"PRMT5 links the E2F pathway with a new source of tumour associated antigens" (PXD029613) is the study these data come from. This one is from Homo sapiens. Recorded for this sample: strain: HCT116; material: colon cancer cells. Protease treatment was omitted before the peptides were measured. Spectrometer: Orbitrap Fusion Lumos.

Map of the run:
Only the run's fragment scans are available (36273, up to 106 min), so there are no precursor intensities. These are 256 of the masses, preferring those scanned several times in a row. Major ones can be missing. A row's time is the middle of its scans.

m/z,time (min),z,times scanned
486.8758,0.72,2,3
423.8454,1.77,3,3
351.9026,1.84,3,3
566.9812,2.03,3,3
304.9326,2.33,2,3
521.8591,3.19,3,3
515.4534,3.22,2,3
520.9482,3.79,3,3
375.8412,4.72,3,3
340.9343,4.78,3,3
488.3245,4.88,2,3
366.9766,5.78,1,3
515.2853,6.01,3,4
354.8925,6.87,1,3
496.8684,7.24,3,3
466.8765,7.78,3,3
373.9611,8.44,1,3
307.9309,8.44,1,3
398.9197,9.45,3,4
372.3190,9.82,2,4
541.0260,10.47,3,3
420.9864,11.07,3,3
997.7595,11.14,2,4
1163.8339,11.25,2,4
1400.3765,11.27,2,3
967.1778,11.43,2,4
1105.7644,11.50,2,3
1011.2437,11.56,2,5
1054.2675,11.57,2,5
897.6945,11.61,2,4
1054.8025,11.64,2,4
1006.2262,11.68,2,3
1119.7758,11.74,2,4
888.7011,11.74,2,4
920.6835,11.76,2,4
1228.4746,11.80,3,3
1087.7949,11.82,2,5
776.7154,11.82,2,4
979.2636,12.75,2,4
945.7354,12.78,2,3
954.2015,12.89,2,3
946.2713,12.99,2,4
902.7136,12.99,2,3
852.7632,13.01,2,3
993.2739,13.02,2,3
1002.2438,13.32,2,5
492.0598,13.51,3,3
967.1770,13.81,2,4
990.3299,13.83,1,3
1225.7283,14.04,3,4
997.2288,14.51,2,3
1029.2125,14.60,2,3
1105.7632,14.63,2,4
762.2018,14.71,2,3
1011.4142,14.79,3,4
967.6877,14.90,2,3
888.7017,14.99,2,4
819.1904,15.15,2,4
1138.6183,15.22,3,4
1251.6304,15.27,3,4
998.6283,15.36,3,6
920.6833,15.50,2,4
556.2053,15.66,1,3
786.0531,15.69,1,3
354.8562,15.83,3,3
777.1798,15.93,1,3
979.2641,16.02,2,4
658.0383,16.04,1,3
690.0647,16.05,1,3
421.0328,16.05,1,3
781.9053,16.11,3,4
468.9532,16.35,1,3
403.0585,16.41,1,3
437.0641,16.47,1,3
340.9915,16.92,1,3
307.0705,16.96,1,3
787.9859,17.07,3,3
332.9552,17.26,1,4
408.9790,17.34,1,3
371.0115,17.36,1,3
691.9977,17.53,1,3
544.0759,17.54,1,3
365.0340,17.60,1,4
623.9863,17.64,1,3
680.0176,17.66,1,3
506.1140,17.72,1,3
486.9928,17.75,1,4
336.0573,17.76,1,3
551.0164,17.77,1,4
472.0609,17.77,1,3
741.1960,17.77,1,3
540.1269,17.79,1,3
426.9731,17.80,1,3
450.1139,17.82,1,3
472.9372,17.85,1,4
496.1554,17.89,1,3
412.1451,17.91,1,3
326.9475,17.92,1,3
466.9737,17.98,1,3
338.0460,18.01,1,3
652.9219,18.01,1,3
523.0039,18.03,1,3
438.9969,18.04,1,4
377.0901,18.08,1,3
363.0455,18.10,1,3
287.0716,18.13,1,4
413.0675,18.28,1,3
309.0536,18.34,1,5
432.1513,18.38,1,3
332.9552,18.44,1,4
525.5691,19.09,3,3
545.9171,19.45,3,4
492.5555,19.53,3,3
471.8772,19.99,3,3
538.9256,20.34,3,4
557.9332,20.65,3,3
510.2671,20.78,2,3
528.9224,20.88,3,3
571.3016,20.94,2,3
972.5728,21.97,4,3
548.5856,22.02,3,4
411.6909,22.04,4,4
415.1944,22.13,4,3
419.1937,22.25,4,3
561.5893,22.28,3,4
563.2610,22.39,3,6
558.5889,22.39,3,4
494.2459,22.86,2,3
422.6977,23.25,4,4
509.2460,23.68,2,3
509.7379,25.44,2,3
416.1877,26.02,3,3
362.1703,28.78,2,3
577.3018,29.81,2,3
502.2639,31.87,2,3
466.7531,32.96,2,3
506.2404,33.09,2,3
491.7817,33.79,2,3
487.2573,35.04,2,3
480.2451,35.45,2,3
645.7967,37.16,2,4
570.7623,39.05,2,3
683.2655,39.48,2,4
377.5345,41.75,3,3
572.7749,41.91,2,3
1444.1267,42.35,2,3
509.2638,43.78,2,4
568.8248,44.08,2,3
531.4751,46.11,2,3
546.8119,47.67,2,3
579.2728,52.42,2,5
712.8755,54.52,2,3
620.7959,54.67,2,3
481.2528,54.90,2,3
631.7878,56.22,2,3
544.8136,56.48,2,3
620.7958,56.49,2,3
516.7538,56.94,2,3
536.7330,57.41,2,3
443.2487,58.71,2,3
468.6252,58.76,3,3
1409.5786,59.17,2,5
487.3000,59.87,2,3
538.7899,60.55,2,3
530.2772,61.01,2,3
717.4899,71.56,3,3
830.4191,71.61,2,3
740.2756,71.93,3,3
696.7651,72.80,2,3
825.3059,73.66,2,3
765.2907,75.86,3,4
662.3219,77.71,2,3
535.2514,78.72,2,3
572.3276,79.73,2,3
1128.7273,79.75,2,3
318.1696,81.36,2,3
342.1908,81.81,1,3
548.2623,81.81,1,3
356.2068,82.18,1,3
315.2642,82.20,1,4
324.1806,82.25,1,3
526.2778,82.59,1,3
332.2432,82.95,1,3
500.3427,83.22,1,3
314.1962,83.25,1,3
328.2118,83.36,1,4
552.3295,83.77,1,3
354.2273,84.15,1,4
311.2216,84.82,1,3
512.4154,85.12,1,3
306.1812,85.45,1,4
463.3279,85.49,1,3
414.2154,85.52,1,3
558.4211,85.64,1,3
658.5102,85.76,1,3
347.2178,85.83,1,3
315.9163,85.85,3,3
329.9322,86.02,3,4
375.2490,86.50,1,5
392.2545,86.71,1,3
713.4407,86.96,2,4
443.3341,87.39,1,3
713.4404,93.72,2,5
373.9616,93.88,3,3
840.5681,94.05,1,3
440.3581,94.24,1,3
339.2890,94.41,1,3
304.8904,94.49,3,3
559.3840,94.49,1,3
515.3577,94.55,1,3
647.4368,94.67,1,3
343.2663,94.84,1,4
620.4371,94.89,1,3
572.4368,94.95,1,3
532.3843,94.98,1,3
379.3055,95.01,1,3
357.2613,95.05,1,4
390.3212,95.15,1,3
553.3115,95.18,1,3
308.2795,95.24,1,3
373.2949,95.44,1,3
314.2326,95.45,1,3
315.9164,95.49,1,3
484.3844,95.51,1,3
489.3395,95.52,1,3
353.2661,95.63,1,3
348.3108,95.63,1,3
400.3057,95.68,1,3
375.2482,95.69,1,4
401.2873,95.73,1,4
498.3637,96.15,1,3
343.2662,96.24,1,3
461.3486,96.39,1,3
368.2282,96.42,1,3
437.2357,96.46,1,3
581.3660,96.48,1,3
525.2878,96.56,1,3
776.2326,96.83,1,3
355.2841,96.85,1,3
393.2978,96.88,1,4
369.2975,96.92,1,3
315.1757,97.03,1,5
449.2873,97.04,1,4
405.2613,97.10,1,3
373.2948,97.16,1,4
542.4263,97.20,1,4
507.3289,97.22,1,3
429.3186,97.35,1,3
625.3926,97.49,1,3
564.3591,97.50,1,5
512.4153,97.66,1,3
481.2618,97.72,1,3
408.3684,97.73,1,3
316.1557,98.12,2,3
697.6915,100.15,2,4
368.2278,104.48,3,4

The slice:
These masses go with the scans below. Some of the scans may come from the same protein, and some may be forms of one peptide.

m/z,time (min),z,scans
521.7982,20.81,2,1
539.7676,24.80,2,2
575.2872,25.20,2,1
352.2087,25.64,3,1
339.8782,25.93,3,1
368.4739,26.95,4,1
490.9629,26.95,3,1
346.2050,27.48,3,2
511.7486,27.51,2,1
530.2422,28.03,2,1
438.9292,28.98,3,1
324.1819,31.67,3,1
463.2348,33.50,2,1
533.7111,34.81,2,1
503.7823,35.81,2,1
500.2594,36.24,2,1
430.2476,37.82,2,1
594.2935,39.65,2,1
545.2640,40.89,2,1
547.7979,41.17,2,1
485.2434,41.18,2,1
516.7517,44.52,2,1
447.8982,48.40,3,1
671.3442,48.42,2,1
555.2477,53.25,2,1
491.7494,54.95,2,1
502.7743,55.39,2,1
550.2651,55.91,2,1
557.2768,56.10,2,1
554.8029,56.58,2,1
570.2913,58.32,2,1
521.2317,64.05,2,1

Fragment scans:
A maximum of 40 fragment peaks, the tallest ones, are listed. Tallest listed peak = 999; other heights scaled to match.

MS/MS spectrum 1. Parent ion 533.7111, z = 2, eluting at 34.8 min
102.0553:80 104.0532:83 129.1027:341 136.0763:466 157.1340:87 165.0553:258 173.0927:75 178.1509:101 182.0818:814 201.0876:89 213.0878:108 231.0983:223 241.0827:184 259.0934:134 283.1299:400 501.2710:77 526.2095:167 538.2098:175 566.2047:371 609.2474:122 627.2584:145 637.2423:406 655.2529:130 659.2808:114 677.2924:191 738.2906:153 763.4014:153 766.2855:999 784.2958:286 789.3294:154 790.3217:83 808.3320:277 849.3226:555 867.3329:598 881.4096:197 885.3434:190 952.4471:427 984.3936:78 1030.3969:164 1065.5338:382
Shortlist:
* EEMGHAETY - confident
Protein: Protein strawberry notch homolog 1 (SBNO1, A3KN83)
Peak assignments:
102.06,a1+
104.05,M immonium
136.08,Y immonium
173.09,int. AE-CO
182.08,y1+
201.09,int. AE
231.10,a2+
241.08,b2-H2O+
259.09,b2+
283.13,y2+
566.20,b5-H2O+
627.26,a6+
637.24,b6-H2O+
655.25,b6+
659.28,y6-H2O+
677.29,y6+
766.29,b7-H2O+
784.30,b7+
790.32,y7-H2O+
808.33,y7+
867.33,b8-H2O+
885.34,b8+

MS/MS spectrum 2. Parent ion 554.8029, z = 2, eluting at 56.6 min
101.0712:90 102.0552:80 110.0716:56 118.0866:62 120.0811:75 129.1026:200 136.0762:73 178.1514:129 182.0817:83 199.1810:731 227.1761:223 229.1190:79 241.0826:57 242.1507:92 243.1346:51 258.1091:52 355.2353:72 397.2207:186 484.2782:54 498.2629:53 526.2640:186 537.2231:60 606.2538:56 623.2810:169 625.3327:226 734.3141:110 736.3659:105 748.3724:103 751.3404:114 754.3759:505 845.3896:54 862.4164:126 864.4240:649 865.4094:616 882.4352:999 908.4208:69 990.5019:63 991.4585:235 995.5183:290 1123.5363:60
Shortlist:
* LLQEVEHQL - confident
Protein: E3 ubiquitin-protein ligase TRIM37 (TRIM37, O94972)
Peak assignments:
101.07,Q immonium
102.06,E immonium
110.07,H immonium
199.18,a2+
227.18,b2+
229.12,int. EV
242.15,y2-H2O+
243.13,y2-NH3+
258.11,int. QE
355.24,b3+
397.22,y3+
484.28,b4+
498.26,y8++
526.26,y4+
625.33,y5+
736.37,y6-H2O+
754.38,y6+
864.42,y7-H2O+
865.41,y7-NH3+
882.44,y7+
995.52,y8+

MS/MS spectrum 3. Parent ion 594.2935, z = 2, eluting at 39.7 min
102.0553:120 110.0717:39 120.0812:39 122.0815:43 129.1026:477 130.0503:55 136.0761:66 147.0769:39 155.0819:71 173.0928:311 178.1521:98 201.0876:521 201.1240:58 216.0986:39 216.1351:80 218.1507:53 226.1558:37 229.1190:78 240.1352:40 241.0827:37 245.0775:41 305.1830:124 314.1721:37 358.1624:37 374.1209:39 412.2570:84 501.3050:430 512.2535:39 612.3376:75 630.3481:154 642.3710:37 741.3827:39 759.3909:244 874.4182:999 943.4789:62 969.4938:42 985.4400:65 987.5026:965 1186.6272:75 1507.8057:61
Shortlist:
* AEIDEEPVSKA - confident
Protein: Nascent polypeptide-associated complex subunit alpha, muscle-specific form (NACA, E9PAV3) (or a close relative)
Peak assignments:
102.06,E immonium
173.09,a2+
201.09,b2+
201.12,y2-NH3+
216.14,int. SK
218.15,y2+
229.12,int. ID
245.08,int. DE
305.18,y3+
314.17,b3+
358.16,int. EID
374.12,int. DEE
412.26,int. PVSK
501.31,y5+
612.34,y6-H2O+
630.35,y6+
741.38,y7-H2O+
759.39,y7+
874.42,y8+
969.49,y9-H2O+
987.50,y9+

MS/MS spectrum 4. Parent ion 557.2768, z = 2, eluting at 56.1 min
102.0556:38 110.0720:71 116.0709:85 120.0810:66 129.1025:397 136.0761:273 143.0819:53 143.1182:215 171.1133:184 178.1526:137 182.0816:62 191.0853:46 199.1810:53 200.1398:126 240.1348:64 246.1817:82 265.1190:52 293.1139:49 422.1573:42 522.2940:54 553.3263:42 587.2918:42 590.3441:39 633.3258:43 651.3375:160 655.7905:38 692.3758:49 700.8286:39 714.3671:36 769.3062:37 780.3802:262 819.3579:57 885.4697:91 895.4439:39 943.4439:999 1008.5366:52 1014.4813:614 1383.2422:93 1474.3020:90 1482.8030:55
Shortlist:
* VAYEEFEKV - confident
Protein: Cytoplasmic dynein 1 heavy chain 1 (DYNC1H1, Q14204)
Peak assignments:
102.06,E immonium
120.08,F immonium
136.08,Y immonium
143.12,a2+
171.11,b2+
246.18,y2+
265.12,int. YE-CO
293.11,int. YE
422.16,int. YEE
522.29,y4+
633.33,y5-H2O+
651.34,y5+
780.38,y6+
943.44,y7+
1014.48,y8+

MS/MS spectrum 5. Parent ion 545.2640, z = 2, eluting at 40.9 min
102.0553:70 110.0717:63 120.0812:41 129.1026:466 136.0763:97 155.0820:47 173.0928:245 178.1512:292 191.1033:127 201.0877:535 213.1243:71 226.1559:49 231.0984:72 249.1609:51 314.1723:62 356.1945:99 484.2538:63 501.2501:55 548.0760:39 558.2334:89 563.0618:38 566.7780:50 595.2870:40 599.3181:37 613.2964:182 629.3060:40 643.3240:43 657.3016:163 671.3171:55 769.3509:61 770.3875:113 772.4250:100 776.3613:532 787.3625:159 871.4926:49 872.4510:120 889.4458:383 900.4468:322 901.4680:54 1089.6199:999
Shortlist:
* AEIYEQHVT - confident
Protein: E3 ubiquitin-protein ligase TRIM37 (TRIM37, O94972)
Peak assignments:
102.06,y1-H2O+
110.07,H immonium
136.08,Y immonium
173.09,a2+
201.09,b2+
314.17,b3+
356.19,y3+
484.25,y4+
558.23,int. YEQH
595.29,y5-H2O+
613.30,y5+
776.36,y6+
889.45,y7+

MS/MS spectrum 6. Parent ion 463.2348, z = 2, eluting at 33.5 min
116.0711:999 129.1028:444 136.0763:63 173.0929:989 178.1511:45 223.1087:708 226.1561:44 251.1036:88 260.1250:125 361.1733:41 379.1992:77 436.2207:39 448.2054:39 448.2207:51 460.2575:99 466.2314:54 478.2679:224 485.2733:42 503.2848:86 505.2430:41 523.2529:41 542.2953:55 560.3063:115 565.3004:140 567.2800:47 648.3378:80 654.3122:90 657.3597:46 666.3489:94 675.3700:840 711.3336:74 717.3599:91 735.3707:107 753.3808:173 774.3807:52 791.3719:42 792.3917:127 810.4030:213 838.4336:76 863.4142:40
Shortlist:
* SYKVSTSGP - confident
Protein: Keratin, type II cytoskeletal 8 (KRT8, P05787) (or a close relative)
Peak assignments:
116.07,y1+
136.08,Y immonium
173.09,y2+
223.11,a2+
251.10,b2+
260.13,y3+
361.17,y4+
379.20,b3+
448.21,y5+
460.26,b4-H2O+
478.27,b4+
565.30,b5+
648.34,b6-H2O+
657.36,y7-H2O+
666.35,b6+
675.37,y7+
735.37,b7-H2O+
753.38,b7+
792.39,b8-H2O+
810.40,b8+
838.43,y8+

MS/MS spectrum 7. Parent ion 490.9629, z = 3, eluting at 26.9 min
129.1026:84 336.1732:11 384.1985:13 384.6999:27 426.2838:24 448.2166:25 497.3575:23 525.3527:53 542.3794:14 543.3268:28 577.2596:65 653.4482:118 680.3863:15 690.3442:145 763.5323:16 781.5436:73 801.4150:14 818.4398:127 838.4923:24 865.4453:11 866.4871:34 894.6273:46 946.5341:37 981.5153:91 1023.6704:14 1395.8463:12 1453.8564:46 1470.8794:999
Shortlist:
* RAVVVKKIETRDG - confident
Protein: Keratin, type II cytoskeletal 8 (KRT8, P05787) (or a close relative)
Peak assignments:
426.28,b4+
448.22,y4+
497.36,a5+
525.35,b5+
577.26,y5+
653.45,b6+
690.34,y6+
763.53,b7-H2O+
781.54,b7+
801.42,y7-NH3+
818.44,y7+
894.63,b8+
946.53,y8+
1023.67,b9+
1395.85,b12+
1470.88,precursor+

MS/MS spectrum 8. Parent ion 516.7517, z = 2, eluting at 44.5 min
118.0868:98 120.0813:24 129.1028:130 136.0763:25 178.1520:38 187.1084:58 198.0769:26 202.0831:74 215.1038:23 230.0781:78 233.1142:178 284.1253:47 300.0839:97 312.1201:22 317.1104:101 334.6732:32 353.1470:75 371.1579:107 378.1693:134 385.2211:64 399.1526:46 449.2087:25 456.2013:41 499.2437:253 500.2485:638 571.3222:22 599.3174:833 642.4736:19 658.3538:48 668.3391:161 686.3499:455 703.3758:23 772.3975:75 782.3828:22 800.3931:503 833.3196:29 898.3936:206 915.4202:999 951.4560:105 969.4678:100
Shortlist:
* RLDDVSNDV - confident
Protein: Dynein axonemal assembly factor 5 (DNAAF5, Q86Y56)
Peak assignments:
118.09,y1+
187.11,int. VS
202.08,int. SN
215.10,y2-H2O+
230.08,int. ND
233.11,y2+
317.11,int. SND
334.67,b6-H2O++
385.22,b3+
449.21,b8-H2O++
500.25,b4+
571.32,a5+
599.32,b5+
658.35,a6+
668.34,b6-H2O+
686.35,b6+
772.40,a7+
782.38,b7-H2O+
800.39,b7+
898.39,b8-NH3+
915.42,b8+

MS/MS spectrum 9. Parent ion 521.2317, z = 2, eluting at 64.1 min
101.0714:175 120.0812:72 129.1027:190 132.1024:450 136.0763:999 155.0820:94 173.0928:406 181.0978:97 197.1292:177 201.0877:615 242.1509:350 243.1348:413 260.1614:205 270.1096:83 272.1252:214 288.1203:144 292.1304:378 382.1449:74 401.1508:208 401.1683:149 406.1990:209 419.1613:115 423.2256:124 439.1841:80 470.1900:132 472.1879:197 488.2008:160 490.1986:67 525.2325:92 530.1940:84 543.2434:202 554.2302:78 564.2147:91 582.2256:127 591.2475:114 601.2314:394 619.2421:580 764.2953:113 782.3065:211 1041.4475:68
Shortlist:
* AEAESMYQI - confident
Protein: Keratin, type II cytoskeletal 8 (KRT8, P05787) (or a close relative)
Peak assignments:
101.07,Q immonium
132.10,y1+
136.08,Y immonium
173.09,a2+
201.09,b2+
242.15,y2-H2O+
243.13,y2-NH3+
260.16,y2+
270.11,int. AES-H2O
272.13,b3+
288.12,int. AES
292.13,int. YQ
382.14,int. SMY
401.17,b4+
406.20,y3-NH3+
419.16,int. AESM
423.23,y3+
470.19,b5-H2O+
488.20,b5+
591.25,a6+
601.23,b6-H2O+
619.24,b6+
764.30,b7-H2O+
782.31,b7+

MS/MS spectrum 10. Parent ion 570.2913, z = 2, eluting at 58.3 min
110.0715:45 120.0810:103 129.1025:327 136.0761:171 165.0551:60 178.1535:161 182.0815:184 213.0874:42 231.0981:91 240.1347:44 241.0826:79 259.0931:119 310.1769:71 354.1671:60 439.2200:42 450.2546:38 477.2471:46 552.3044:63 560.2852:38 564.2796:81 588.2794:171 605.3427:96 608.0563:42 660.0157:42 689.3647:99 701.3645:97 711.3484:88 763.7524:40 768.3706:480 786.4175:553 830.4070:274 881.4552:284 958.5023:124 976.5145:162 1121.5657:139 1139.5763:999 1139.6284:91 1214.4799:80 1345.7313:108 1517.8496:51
Shortlist:
* [Gln->pyro-Glu]-QELPHIEKY - confident
Protein: Nuclear factor of activated T-cells, cytoplasmic 3 (NFATC3, Q12968)
Peak assignments:
110.07,H immonium
136.08,Y immonium
182.08,y1+
213.09,a2+
241.08,b2+
310.18,y2+
354.17,b3+
439.22,y3+
450.25,y7++
477.25,int. ELPH
552.30,y4+
560.29,a5+
588.28,b5+
605.34,int. PHIEK
689.36,y5+
701.36,b6+
786.42,y6+
830.41,b7+
958.50,b8+
1139.58,precursor+

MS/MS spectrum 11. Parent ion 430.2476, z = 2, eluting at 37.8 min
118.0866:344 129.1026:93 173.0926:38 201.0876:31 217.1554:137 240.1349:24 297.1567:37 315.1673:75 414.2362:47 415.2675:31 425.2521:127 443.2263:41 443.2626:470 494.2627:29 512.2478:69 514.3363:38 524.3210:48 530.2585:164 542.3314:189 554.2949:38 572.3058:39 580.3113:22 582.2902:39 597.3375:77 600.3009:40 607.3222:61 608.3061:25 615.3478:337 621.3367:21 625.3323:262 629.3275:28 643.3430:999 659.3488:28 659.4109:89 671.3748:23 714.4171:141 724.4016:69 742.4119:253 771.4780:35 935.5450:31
Shortlist:
* AEKGGSLVV - confident
Protein: Ectonucleoside triphosphate diphosphohydrolase 6 (ENTPD6, O75354)
Peak assignments:
118.09,y1+
173.09,a2+
201.09,b2+
217.16,y2+
297.16,int. EKG-H2O
315.17,int. EKG
443.23,b5+
512.25,b6-H2O+
530.26,b6+
615.35,a7+
625.33,b7-H2O+
643.34,b7+
659.41,y7+
714.42,a8+
724.40,b8-H2O+
742.41,b8+

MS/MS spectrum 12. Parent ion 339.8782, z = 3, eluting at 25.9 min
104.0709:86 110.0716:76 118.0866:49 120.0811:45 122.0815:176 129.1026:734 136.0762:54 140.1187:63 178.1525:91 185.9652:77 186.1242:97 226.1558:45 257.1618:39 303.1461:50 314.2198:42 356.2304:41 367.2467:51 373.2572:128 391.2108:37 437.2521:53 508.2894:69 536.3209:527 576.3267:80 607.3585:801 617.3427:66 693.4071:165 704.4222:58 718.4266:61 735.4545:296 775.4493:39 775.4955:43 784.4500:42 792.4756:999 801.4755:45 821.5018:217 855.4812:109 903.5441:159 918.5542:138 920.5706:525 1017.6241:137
Shortlist:
* PKGKAYRVV - confident
Protein: Distal membrane-arm assembly complex protein 1 (DMAC1, Q96GE9)
Peak assignments:
118.09,y1+
136.08,Y immonium
186.12,int. KG
226.16,b2+
257.16,int. GKA
314.22,int. KGK
356.23,y3-NH3+
373.26,y3+
391.21,int. AYR
536.32,y4+
607.36,y5+
718.43,y6-NH3+
735.45,y6+
775.45,y7-NH3+
784.45,b7-NH3+
792.48,y7+
801.48,b7+
903.54,y8-NH3+
920.57,y8+
1017.62,precursor+

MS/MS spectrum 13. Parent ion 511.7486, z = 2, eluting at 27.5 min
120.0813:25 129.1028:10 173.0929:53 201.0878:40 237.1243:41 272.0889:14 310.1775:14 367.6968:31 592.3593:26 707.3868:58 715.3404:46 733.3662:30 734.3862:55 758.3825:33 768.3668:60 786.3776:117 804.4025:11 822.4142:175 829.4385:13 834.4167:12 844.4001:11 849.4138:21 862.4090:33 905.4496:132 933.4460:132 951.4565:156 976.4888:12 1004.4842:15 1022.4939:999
Shortlist:
* AEDDRKAFA - confident
Protein: Uncharacterized protein KIAA1671 (KIAA1671, Q9BY89)
Peak assignments:
120.08,F immonium
173.09,a2+
201.09,b2+
237.12,y2+
592.36,y5+
707.39,y6+
715.34,b6+
758.38,a7+
768.37,b7-H2O+
786.38,b7+
804.40,y7-H2O+
822.41,y7+
905.45,a8+
933.45,b8+
951.46,y8+
1022.49,precursor+

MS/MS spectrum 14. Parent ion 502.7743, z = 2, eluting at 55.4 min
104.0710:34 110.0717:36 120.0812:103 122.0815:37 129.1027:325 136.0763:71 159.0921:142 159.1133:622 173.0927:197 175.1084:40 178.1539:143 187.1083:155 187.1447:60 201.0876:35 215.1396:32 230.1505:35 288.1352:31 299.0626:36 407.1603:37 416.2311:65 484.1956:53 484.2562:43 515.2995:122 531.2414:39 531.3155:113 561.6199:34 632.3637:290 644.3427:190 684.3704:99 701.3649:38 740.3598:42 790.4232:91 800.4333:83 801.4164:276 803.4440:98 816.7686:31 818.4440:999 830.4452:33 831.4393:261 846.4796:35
Shortlist:
* SVWTKVEGV - confident
Protein: Protein strawberry notch homolog 1 (SBNO1, A3KN83)
Peak assignments:
159.09,W immonium
159.11,a2+
175.11,y2+
187.11,b2+
230.15,int. TK
288.14,int. WT
416.23,int. WTK
515.30,int. VWTK
531.32,y5+
632.36,y6+
684.37,b6-NH3+
800.43,y7-H2O+
801.42,y7-NH3+
818.44,y7+
830.45,b7+

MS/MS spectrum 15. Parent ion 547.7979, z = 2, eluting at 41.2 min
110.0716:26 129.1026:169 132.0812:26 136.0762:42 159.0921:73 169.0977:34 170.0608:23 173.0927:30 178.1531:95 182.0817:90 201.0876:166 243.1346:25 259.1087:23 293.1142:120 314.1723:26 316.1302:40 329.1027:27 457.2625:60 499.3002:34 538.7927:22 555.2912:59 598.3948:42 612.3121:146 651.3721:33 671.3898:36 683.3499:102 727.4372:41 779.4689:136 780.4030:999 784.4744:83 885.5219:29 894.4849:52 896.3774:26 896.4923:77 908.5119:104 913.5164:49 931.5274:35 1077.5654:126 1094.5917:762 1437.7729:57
Shortlist:
* WEKKVIEY - confident
Protein: Mini-chromosome maintenance complex-binding protein (MCMBP, Q9BTE3)
Peak assignments:
136.08,Y immonium
159.09,W immonium
182.08,y1+
293.11,y2-H2O+
316.13,b2+
457.26,b7++
538.79,precursor-H2O++
555.29,b4-NH3+
651.37,y5+
671.39,b5+
779.47,y6+
784.47,b6+
885.52,a7+
896.49,b7-NH3+
908.51,y7+
913.52,b7+
1094.59,precursor+
Probable co-eluting peptide: AEIPAGPGREP, 2+, precursor 547.29. Ions: b2+ 201.09, b3+ 314.17, y6+ 612.31, y7+ 683.35, y8+ 780.40

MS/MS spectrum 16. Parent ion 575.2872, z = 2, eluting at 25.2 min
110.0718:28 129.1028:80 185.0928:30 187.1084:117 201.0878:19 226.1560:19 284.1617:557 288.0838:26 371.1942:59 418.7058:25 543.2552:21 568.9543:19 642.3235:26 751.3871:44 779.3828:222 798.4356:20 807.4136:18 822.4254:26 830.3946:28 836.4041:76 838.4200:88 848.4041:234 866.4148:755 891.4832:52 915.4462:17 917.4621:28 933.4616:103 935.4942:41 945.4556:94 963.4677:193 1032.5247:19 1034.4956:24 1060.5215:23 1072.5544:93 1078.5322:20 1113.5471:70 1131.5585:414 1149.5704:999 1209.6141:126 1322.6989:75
Shortlist:
* EEQRVHSPPA - confident
Protein: Mini-chromosome maintenance complex-binding protein (MCMBP, Q9BTE3)
Peak assignments:
110.07,H immonium
185.09,int. SP
187.11,y2+
284.16,y3+
371.19,y4+
543.26,b4+
642.32,b5+
751.39,a6+
779.38,b6+
838.42,a7+
848.40,b7-H2O+
866.41,b7+
891.48,y8+
945.46,b8-H2O+
963.47,b8+
1032.52,a9+
1060.52,b9+
1149.57,precursor+

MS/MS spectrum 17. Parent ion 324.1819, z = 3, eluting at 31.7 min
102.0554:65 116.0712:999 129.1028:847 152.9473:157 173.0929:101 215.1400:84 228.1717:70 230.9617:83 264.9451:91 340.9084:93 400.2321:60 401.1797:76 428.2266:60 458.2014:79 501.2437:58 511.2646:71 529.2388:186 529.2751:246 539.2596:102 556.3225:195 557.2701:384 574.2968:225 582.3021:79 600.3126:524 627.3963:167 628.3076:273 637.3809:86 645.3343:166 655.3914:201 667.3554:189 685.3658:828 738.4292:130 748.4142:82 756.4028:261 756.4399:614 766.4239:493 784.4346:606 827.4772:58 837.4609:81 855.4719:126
Shortlist:
* AERDGVKVP - probable
Protein: Ubiquitin-conjugating enzyme E2 R1 (CDC34, P49427)
Peak assignments:
102.06,E immonium
116.07,y1+
173.09,a2+
215.14,y2+
401.18,int. ERD
428.23,int. RDGV
458.20,int. ERDG
501.24,a5+
529.24,b5+
600.31,a6+
628.31,b6+
756.40,b7+
827.48,a8+
837.46,b8-H2O+
855.47,b8+

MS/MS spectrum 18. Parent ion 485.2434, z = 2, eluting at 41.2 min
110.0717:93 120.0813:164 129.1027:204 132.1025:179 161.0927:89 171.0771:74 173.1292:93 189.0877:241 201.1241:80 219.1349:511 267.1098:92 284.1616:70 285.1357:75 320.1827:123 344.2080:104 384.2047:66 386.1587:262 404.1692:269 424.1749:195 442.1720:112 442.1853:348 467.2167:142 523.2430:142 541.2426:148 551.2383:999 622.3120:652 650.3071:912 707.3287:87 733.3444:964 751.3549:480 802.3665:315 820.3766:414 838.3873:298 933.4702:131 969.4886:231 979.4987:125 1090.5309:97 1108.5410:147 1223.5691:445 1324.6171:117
Shortlist:
* HEHFVTSL - confident
Protein: Platelet-activating factor acetylhydrolase IB subunit beta (PAFAH1B1, P43034)
Peak assignments:
110.07,H immonium
120.08,F immonium
132.10,y1+
161.09,int. TS-CO
171.08,int. TS-H2O
189.09,int. TS
201.12,y2-H2O+
219.13,y2+
267.11,b2+
285.14,int. HF
320.18,y3+
384.20,int. HFV
386.16,b3-H2O+
404.17,b3+
523.24,a4+
551.24,b4+
622.31,a5+
650.31,b5+
733.34,b6-H2O+
751.35,b6+
820.38,b7-H2O+
838.39,b7+
969.49,precursor+

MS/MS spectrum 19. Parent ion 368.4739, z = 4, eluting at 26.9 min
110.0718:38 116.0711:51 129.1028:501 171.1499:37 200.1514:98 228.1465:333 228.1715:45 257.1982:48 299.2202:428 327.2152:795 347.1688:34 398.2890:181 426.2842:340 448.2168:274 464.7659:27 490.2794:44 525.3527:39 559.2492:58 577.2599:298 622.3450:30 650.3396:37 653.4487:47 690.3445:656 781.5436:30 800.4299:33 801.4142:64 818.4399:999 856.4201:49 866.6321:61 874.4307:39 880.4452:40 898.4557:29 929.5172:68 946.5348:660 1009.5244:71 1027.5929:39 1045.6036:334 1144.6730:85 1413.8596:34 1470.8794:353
The same neutral mass as scan 7, at another charge and at about the same time. The peaks in common include scan 7's b5+, b6+, b7+, y4+, y5+, y6+, y7+ and y8+.
Shortlist:
* RAVVVKKIETRDG - confident
Protein: Keratin, type II cytoskeletal 8 (KRT8, P05787) (or a close relative)
Peak assignments:
200.15,a2+
228.15,b2+
228.17,int. VK
257.20,int. KK
299.22,a3+
327.22,b3+
347.17,y3+
398.29,a4+
426.28,b4+
448.22,y4+
464.77,y8-H2O++
525.35,b5+
559.25,y5-H2O+
577.26,y5+
653.45,b6+
690.34,y6+
781.54,b7+
800.43,y7-H2O+
801.41,y7-NH3+
818.44,y7+
929.52,y8-NH3+
946.53,y8+
1027.59,y9-H2O+
1045.60,y9+
1144.67,y10+
1470.88,precursor+

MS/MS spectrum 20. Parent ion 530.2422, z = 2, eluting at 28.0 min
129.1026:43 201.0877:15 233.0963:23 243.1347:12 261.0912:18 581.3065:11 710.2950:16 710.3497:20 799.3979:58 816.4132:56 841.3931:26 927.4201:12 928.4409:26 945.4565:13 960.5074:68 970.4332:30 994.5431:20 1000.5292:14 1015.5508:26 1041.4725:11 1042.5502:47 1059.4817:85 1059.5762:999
Shortlist:
* MESDKHLEA - probable
Protein: Nuclear pore complex protein Nup98-Nup96 (NUP98, P52948)
Peak assignments:
201.09,y2-H2O+
233.10,a2+
261.09,b2+
710.30,b6-H2O+
799.40,y7+
841.39,b7+
928.44,y8+
970.43,b8+
1059.48,precursor+

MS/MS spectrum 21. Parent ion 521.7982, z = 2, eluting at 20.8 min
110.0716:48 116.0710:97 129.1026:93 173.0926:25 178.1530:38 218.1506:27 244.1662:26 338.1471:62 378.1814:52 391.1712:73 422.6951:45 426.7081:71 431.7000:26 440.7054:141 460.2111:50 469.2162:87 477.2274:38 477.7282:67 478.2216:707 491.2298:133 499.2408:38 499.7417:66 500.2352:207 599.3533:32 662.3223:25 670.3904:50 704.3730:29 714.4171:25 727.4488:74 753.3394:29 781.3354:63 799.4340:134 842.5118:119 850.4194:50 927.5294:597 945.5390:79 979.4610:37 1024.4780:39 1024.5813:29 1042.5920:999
Shortlist:
* AEKNKVEKP - confident
Protein: Ligand-dependent nuclear receptor-interacting factor 1 (LRIF1, Q5T3J3)
Peak assignments:
116.07,y1+
173.09,a2+
244.17,y2+
670.39,b6+
714.42,y6+
799.43,b7+
842.51,y7+
927.53,b8+
1042.59,precursor+

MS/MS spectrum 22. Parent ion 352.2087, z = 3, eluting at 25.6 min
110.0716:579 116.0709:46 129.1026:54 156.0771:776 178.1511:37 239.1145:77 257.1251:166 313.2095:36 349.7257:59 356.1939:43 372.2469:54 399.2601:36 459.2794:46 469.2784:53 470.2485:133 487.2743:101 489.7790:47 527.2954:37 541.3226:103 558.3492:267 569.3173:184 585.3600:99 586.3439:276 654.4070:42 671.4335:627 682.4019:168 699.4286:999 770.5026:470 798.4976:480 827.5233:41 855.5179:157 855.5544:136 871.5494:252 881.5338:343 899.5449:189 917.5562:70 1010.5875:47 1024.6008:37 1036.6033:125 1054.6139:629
Shortlist:
* RRSSVLVTH - confident
Protein: DmX-like protein 2 (DMXL2, Q8TDJ6)
Peak assignments:
110.07,H immonium
156.08,y1+
239.11,y2-H2O+
257.13,y2+
313.21,b2+
356.19,y3+
372.25,a3+
399.26,int. SVLV
459.28,a4+
469.28,y4+
470.25,b4-NH3+
487.27,b4+
558.35,a5+
569.32,b5-NH3+
586.34,b5+
671.43,a6+
682.40,b6-NH3+
699.43,b6+
770.50,a7+
798.50,b7+
871.55,a8+
881.53,b8-H2O+
899.54,b8+
1054.61,precursor+

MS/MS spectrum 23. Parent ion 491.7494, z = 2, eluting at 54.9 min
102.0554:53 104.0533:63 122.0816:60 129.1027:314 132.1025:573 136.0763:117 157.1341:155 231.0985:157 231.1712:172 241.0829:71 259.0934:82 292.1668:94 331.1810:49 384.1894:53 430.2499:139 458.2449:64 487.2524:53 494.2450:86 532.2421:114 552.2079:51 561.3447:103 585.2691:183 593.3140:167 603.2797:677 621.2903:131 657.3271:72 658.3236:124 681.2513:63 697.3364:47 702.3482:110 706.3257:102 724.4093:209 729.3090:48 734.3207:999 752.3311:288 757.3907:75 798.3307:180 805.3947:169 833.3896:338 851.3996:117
Shortlist:
* EEYKAMVL - confident
Protein: Geranylgeranyl pyrophosphate synthase (GGPS1, O95749) (or a close relative)
Peak assignments:
102.06,a1+
104.05,M immonium
132.10,y1+
136.08,Y immonium
231.10,a2+
231.17,y2+
241.08,b2-H2O+
259.09,b2+
292.17,int. YK
331.18,int. KAM
430.25,int. KAMV
494.25,int. YKAM
532.24,b4-H2O+
561.34,y5+
603.28,b5-H2O+
621.29,b5+
724.41,y6+
734.32,b6-H2O+
752.33,b6+
833.39,b7-H2O+
851.40,b7+

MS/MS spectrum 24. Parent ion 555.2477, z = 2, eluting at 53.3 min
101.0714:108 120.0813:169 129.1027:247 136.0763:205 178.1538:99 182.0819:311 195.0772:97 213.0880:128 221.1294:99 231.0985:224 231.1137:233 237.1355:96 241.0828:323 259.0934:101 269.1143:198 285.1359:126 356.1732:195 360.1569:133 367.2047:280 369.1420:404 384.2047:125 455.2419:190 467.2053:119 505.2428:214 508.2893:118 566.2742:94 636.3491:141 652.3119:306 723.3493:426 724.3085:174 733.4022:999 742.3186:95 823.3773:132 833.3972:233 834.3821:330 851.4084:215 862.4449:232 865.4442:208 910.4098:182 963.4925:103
Shortlist:
* EEQAFHVSY - confident
Protein: RISC-loading complex subunit TARBP2 (TARBP2, Q15633)
Peak assignments:
101.07,Q immonium
120.08,F immonium
136.08,Y immonium
182.08,y1+
231.10,a2+
237.14,int. HV
241.08,b2-H2O+
259.09,b2+
269.11,y2+
285.14,int. FH
356.17,int. AFH
369.14,b3-H2O+
384.20,int. FHV
455.24,int. AFHV
505.24,y4+
652.31,y5+
723.35,y6+
724.31,b6-H2O+
742.32,b6+
823.38,b7-H2O+
833.40,y7-H2O+
834.38,y7-NH3+
851.41,y7+
910.41,b8-H2O+

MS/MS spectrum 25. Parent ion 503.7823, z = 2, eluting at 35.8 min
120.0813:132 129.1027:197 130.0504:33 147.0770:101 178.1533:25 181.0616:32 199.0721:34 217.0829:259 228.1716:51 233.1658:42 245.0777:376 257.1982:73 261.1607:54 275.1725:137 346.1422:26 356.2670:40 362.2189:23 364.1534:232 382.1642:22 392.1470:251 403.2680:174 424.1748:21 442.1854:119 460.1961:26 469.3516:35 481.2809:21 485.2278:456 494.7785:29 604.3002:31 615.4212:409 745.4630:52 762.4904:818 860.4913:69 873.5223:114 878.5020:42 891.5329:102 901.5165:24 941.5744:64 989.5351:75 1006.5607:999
Shortlist:
* DEFLVKKQ - confident
Protein: Cytoplasmic aconitate hydratase (ACO1, P21399)
Peak assignments:
120.08,F immonium
130.05,y1-NH3+
147.08,y1+
217.08,a2+
228.17,int. VK
233.17,int. FL-CO
245.08,b2+
257.20,int. KK
261.16,int. FL
275.17,y2+
356.27,int. VKK
364.15,a3+
392.15,b3+
403.27,y3+
469.35,int. LVKK
494.78,precursor-H2O++
604.30,b5+
615.42,y5+
745.46,y6-NH3+
762.49,y6+
860.49,b7+
873.52,y7-H2O+
891.53,y7+
1006.56,precursor+

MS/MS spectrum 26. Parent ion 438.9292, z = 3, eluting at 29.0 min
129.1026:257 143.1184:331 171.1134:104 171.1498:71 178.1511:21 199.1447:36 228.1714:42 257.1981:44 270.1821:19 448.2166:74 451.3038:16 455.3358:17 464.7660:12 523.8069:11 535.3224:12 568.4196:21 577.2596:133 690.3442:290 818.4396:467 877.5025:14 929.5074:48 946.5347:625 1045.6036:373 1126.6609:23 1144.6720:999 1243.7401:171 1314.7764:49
Relative to scan 19, this peptide measures about 156.10 Da lighter. The peaks in common include scan 19's y4+, y5+, y6+, y7+, y8+, y9+ and y10+. Shifted by that mass: scan 19's b3+ to 171.11 (b2+ here), b4+ to 270.18 (b3+ here).
Shortlist:
* AVVVKKIETRDG - confident
Protein: Keratin, type II cytoskeletal 8 (KRT8, P05787) (or a close relative)
Peak assignments:
143.12,a2+
171.11,b2+
171.15,int. VV-CO
199.14,int. VV
228.17,int. VK
257.20,int. KK
270.18,b3+
448.22,y4+
455.34,int. VVKK
464.77,y8-H2O++
577.26,y5+
690.34,y6+
818.44,y7+
929.51,y8-NH3+
946.53,y8+
1045.60,y9+
1126.66,y10-H2O+
1144.67,y10+
1243.74,y11+
1314.78,precursor+

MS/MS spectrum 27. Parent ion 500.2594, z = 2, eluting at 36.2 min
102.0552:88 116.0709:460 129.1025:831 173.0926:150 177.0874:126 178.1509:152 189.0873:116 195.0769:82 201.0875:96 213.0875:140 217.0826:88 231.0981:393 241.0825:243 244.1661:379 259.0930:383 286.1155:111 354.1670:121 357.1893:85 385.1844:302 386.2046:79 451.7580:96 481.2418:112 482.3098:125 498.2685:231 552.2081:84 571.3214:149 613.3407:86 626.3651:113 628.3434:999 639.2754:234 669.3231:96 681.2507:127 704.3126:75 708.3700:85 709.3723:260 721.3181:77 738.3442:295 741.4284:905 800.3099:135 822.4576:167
Shortlist:
* EELGNNVKP - confident
Protein: 2-hydroxyacyl-CoA lyase 1 (HACL1, Q9UJ83)
Peak assignments:
102.06,a1+
116.07,y1+
231.10,a2+
241.08,b2-H2O+
244.17,y2+
259.09,b2+
286.12,int. GNN
354.17,b3-H2O+
385.18,int. GNNV
571.32,y5+
628.34,y6+
639.28,b6-H2O+
738.34,b7-H2O+
741.43,y7+

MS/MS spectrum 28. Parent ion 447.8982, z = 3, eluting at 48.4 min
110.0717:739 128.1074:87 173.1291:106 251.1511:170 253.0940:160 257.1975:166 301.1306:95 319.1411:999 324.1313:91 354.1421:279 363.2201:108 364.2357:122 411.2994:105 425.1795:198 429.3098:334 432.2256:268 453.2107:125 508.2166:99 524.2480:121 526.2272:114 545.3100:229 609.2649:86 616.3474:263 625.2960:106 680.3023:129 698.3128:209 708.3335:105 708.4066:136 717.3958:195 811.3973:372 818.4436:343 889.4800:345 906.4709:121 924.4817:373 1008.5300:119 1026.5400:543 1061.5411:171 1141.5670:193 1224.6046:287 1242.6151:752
Shortlist:
* VTDHATTALLHY - confident
Protein: Mediator of RNA polymerase II transcription subunit 27 (MED27, Q6P2C8)
Peak assignments:
110.07,H immonium
173.13,a2+
251.15,int. LH
253.09,int. DH
301.13,y2-H2O+
319.14,y2+
324.13,int. DHA
354.14,int. TDH
364.24,int. LLH
425.18,int. TDHA
432.23,y3+
453.21,b4+
524.25,b5+
545.31,y4+
616.35,y5+
625.30,b6+
708.33,b7-H2O+
717.40,y6+
818.44,y7+
889.48,y8+
1008.53,y9-H2O+
1026.54,y9+
1141.57,y10+
1224.60,y11-H2O+
1242.62,y11+

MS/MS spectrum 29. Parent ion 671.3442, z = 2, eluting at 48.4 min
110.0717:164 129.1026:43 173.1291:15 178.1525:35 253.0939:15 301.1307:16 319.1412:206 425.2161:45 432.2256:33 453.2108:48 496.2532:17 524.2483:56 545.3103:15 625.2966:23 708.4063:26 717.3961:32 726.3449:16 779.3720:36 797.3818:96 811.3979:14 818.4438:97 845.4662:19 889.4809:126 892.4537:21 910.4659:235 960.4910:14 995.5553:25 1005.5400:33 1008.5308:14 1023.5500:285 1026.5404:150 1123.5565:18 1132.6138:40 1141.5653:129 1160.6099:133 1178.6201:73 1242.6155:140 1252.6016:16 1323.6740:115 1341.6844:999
The same neutral mass as scan 28, in a different charge state and at about the same time. The peaks in common include scan 28's y3+, y4+, y6+, y7+, y8+, y9+, y10+ and y11+.
Shortlist:
* VTDHATTALLHY - confident
Protein: Mediator of RNA polymerase II transcription subunit 27 (MED27, Q6P2C8)
Peak assignments:
110.07,H immonium
173.13,a2+
253.09,int. DH
301.13,y2-H2O+
319.14,y2+
425.22,a4+
432.23,y3+
453.21,b4+
496.25,a5+
524.25,b5+
545.31,y4+
625.30,b6+
717.40,y6+
726.34,b7+
779.37,b8-H2O+
797.38,b8+
818.44,y7+
889.48,y8+
892.45,b9-H2O+
910.47,b9+
995.56,a10+
1005.54,b10-H2O+
1008.53,y9-H2O+
1023.55,b10+
1026.54,y9+
1123.56,y10-H2O+
1132.61,a11+
1141.57,y10+
1160.61,b11+
1242.62,y11+
1341.68,precursor+

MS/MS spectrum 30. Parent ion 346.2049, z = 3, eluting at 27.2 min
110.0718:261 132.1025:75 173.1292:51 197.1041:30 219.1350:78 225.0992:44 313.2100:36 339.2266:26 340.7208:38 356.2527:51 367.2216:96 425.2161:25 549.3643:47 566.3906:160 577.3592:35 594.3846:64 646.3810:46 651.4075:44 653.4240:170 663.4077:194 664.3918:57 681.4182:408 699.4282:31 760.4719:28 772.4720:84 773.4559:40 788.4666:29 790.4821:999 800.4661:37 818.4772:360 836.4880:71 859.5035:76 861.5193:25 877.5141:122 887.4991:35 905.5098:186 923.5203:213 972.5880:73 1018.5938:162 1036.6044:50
Shortlist:
* RRAPISHSL - confident
Protein: Uncharacterized protein KIAA1671 (KIAA1671, Q9BY89)
Peak assignments:
110.07,H immonium
132.10,y1+
197.10,int. SH-CO
219.14,y2+
225.10,int. SH
313.21,b2+
356.25,a3+
367.22,b3-NH3+
425.22,y4-H2O+
566.39,a5+
577.36,b5-NH3+
594.38,b5+
653.42,a6+
663.41,b6-H2O+
664.39,b6-NH3+
681.42,b6+
790.48,a7+
800.47,b7-H2O+
818.48,b7+
877.51,a8+
887.50,b8-H2O+
905.51,b8+
1036.60,precursor+

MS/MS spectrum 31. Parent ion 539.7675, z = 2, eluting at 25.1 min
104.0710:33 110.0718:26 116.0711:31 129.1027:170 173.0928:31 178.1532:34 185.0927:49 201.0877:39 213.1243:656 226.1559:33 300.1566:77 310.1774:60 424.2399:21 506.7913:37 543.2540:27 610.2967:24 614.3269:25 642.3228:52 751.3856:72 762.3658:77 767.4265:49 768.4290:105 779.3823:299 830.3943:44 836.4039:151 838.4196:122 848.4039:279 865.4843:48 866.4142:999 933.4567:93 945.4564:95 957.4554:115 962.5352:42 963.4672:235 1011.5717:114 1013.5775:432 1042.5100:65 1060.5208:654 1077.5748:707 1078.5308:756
Relative to scan 16, the neutral mass is about 71.04 Da lighter. Recurring here: that scan's b4+, b5+, b6+, b7+ and b8+. Shifted by that mass: scan 16's y2+ to 116.07 (y1+ here), y3+ to 213.12 (y2+ here), y4+ to 300.16 (y3+ here).
Shortlist:
* EEQRVHSPP - confident
Protein: Mini-chromosome maintenance complex-binding protein (MCMBP, Q9BTE3)
Peak assignments:
110.07,H immonium
116.07,y1+
185.09,int. SP
213.12,y2+
300.16,y3+
543.25,b4+
614.33,a5+
642.32,b5+
751.39,a6+
779.38,b6+
838.42,a7+
848.40,b7-H2O+
866.41,b7+
945.46,b8-H2O+
963.47,b8+
1078.53,precursor+

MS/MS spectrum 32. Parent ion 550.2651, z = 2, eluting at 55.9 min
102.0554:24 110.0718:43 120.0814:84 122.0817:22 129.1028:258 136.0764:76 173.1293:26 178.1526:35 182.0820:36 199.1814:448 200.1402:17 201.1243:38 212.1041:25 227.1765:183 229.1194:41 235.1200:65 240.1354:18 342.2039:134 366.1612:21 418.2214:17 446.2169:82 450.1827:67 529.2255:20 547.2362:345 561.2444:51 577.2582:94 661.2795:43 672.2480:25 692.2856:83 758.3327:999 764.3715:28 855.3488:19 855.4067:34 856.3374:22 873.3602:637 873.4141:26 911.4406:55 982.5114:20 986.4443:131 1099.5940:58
Shortlist:
* LLDPNPHMY - confident
Protein: Regulator of G-protein signaling 17 (RGS17, Q9UGC6)
Peak assignments:
110.07,H immonium
136.08,Y immonium
182.08,y1+
199.18,a2+
201.12,int. LD-CO
212.10,int. PN
227.18,b2+
229.12,int. LD
235.12,int. PH
342.20,b3+
366.16,int. PHM
446.22,int. PNPH
450.18,y3+
529.23,y4-H2O+
547.24,y4+
577.26,int. PNPHM
661.28,y5+
758.33,y6+
855.35,y7-H2O+
856.34,y7-NH3+
873.36,y7+
986.44,y8+

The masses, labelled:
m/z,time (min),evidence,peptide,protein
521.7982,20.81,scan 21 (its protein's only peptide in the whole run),AEKNKVEKP,LRIF1 (rests on one peptide)
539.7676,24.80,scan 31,EEQRVHSPP,MCMBP
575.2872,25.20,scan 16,EEQRVHSPPA,MCMBP
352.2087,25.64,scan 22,RRSSVLVTH,DMXL2
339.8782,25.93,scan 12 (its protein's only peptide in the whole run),PKGKAYRVV,DMAC1 (rests on one peptide)
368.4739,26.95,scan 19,RAVVVKKIETRDG,KRT8 (or a close relative)
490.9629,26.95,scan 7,RAVVVKKIETRDG,KRT8 (or a close relative)
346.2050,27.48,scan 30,RRAPISHSL,KIAA1671
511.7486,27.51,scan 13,AEDDRKAFA,KIAA1671
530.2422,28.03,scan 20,MESDKHLEA,NUP98
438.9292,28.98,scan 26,AVVVKKIETRDG,KRT8 (or a close relative)
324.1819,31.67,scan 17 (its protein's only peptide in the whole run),AERDGVKVP,CDC34 (rests on one peptide)
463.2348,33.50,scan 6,SYKVSTSGP,KRT8 (or a close relative)
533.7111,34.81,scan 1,EEMGHAETY,SBNO1
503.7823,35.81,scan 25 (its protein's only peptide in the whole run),DEFLVKKQ,ACO1 (rests on one peptide)
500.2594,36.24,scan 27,EELGNNVKP,HACL1
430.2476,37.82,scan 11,AEKGGSLVV,ENTPD6
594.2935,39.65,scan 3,AEIDEEPVSKA,NACA (or a close relative)
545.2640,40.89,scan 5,AEIYEQHVT,TRIM37
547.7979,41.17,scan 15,WEKKVIEY,MCMBP
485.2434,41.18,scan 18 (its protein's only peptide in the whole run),HEHFVTSL,PAFAH1B1 (rests on one peptide)
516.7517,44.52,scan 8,RLDDVSNDV,DNAAF5
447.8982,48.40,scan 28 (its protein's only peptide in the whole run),VTDHATTALLHY,MED27 (rests on one peptide)
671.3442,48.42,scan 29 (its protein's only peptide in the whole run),VTDHATTALLHY,MED27 (rests on one peptide)
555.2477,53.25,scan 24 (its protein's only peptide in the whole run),EEQAFHVSY,TARBP2 (rests on one peptide)
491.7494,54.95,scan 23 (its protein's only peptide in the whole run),EEYKAMVL,GGPS1 (or a close relative) (rests on one peptide)
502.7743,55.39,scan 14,SVWTKVEGV,SBNO1
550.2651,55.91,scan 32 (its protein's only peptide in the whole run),LLDPNPHMY,RGS17 (rests on one peptide)
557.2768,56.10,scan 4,VAYEEFEKV,DYNC1H1
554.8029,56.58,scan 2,LLQEVEHQL,TRIM37
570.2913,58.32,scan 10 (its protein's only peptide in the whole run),[Gln->pyro-Glu]-QELPHIEKY,NFATC3 (rests on one peptide)
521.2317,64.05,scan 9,AEAESMYQI,KRT8 (or a close relative)

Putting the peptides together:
- Scans 1 and 14: 2 peptides of Protein strawberry notch homolog 1 (SBNO1, A3KN83). These scans cover residues 234-242 and 1313-1321 of its 1393 residues.
- Scans 2 and 5: 2 peptides of E3 ubiquitin-protein ligase TRIM37 (TRIM37, O94972). These scans cover residues 133-141 and 221-229 of its 964 residues.
- Scans 6, 7, 9, 19 and 26: 4 peptides of Keratin, type II cytoskeletal 8 (KRT8, P05787). These scans cover residues 9-17, 276-284 and 459-471 of its 483 residues.
- Scans 13 and 30: 2 peptides of Uncharacterized protein KIAA1671 (KIAA1671, Q9BY89). These scans cover residues 1325-1333 and 1655-1663 of its 1806 residues.
- Scans 15, 16 and 31: 3 peptides of Mini-chromosome maintenance complex-binding protein (MCMBP, Q9BTE3). These scans cover residues 28-35 and 292-301 of its 642 residues.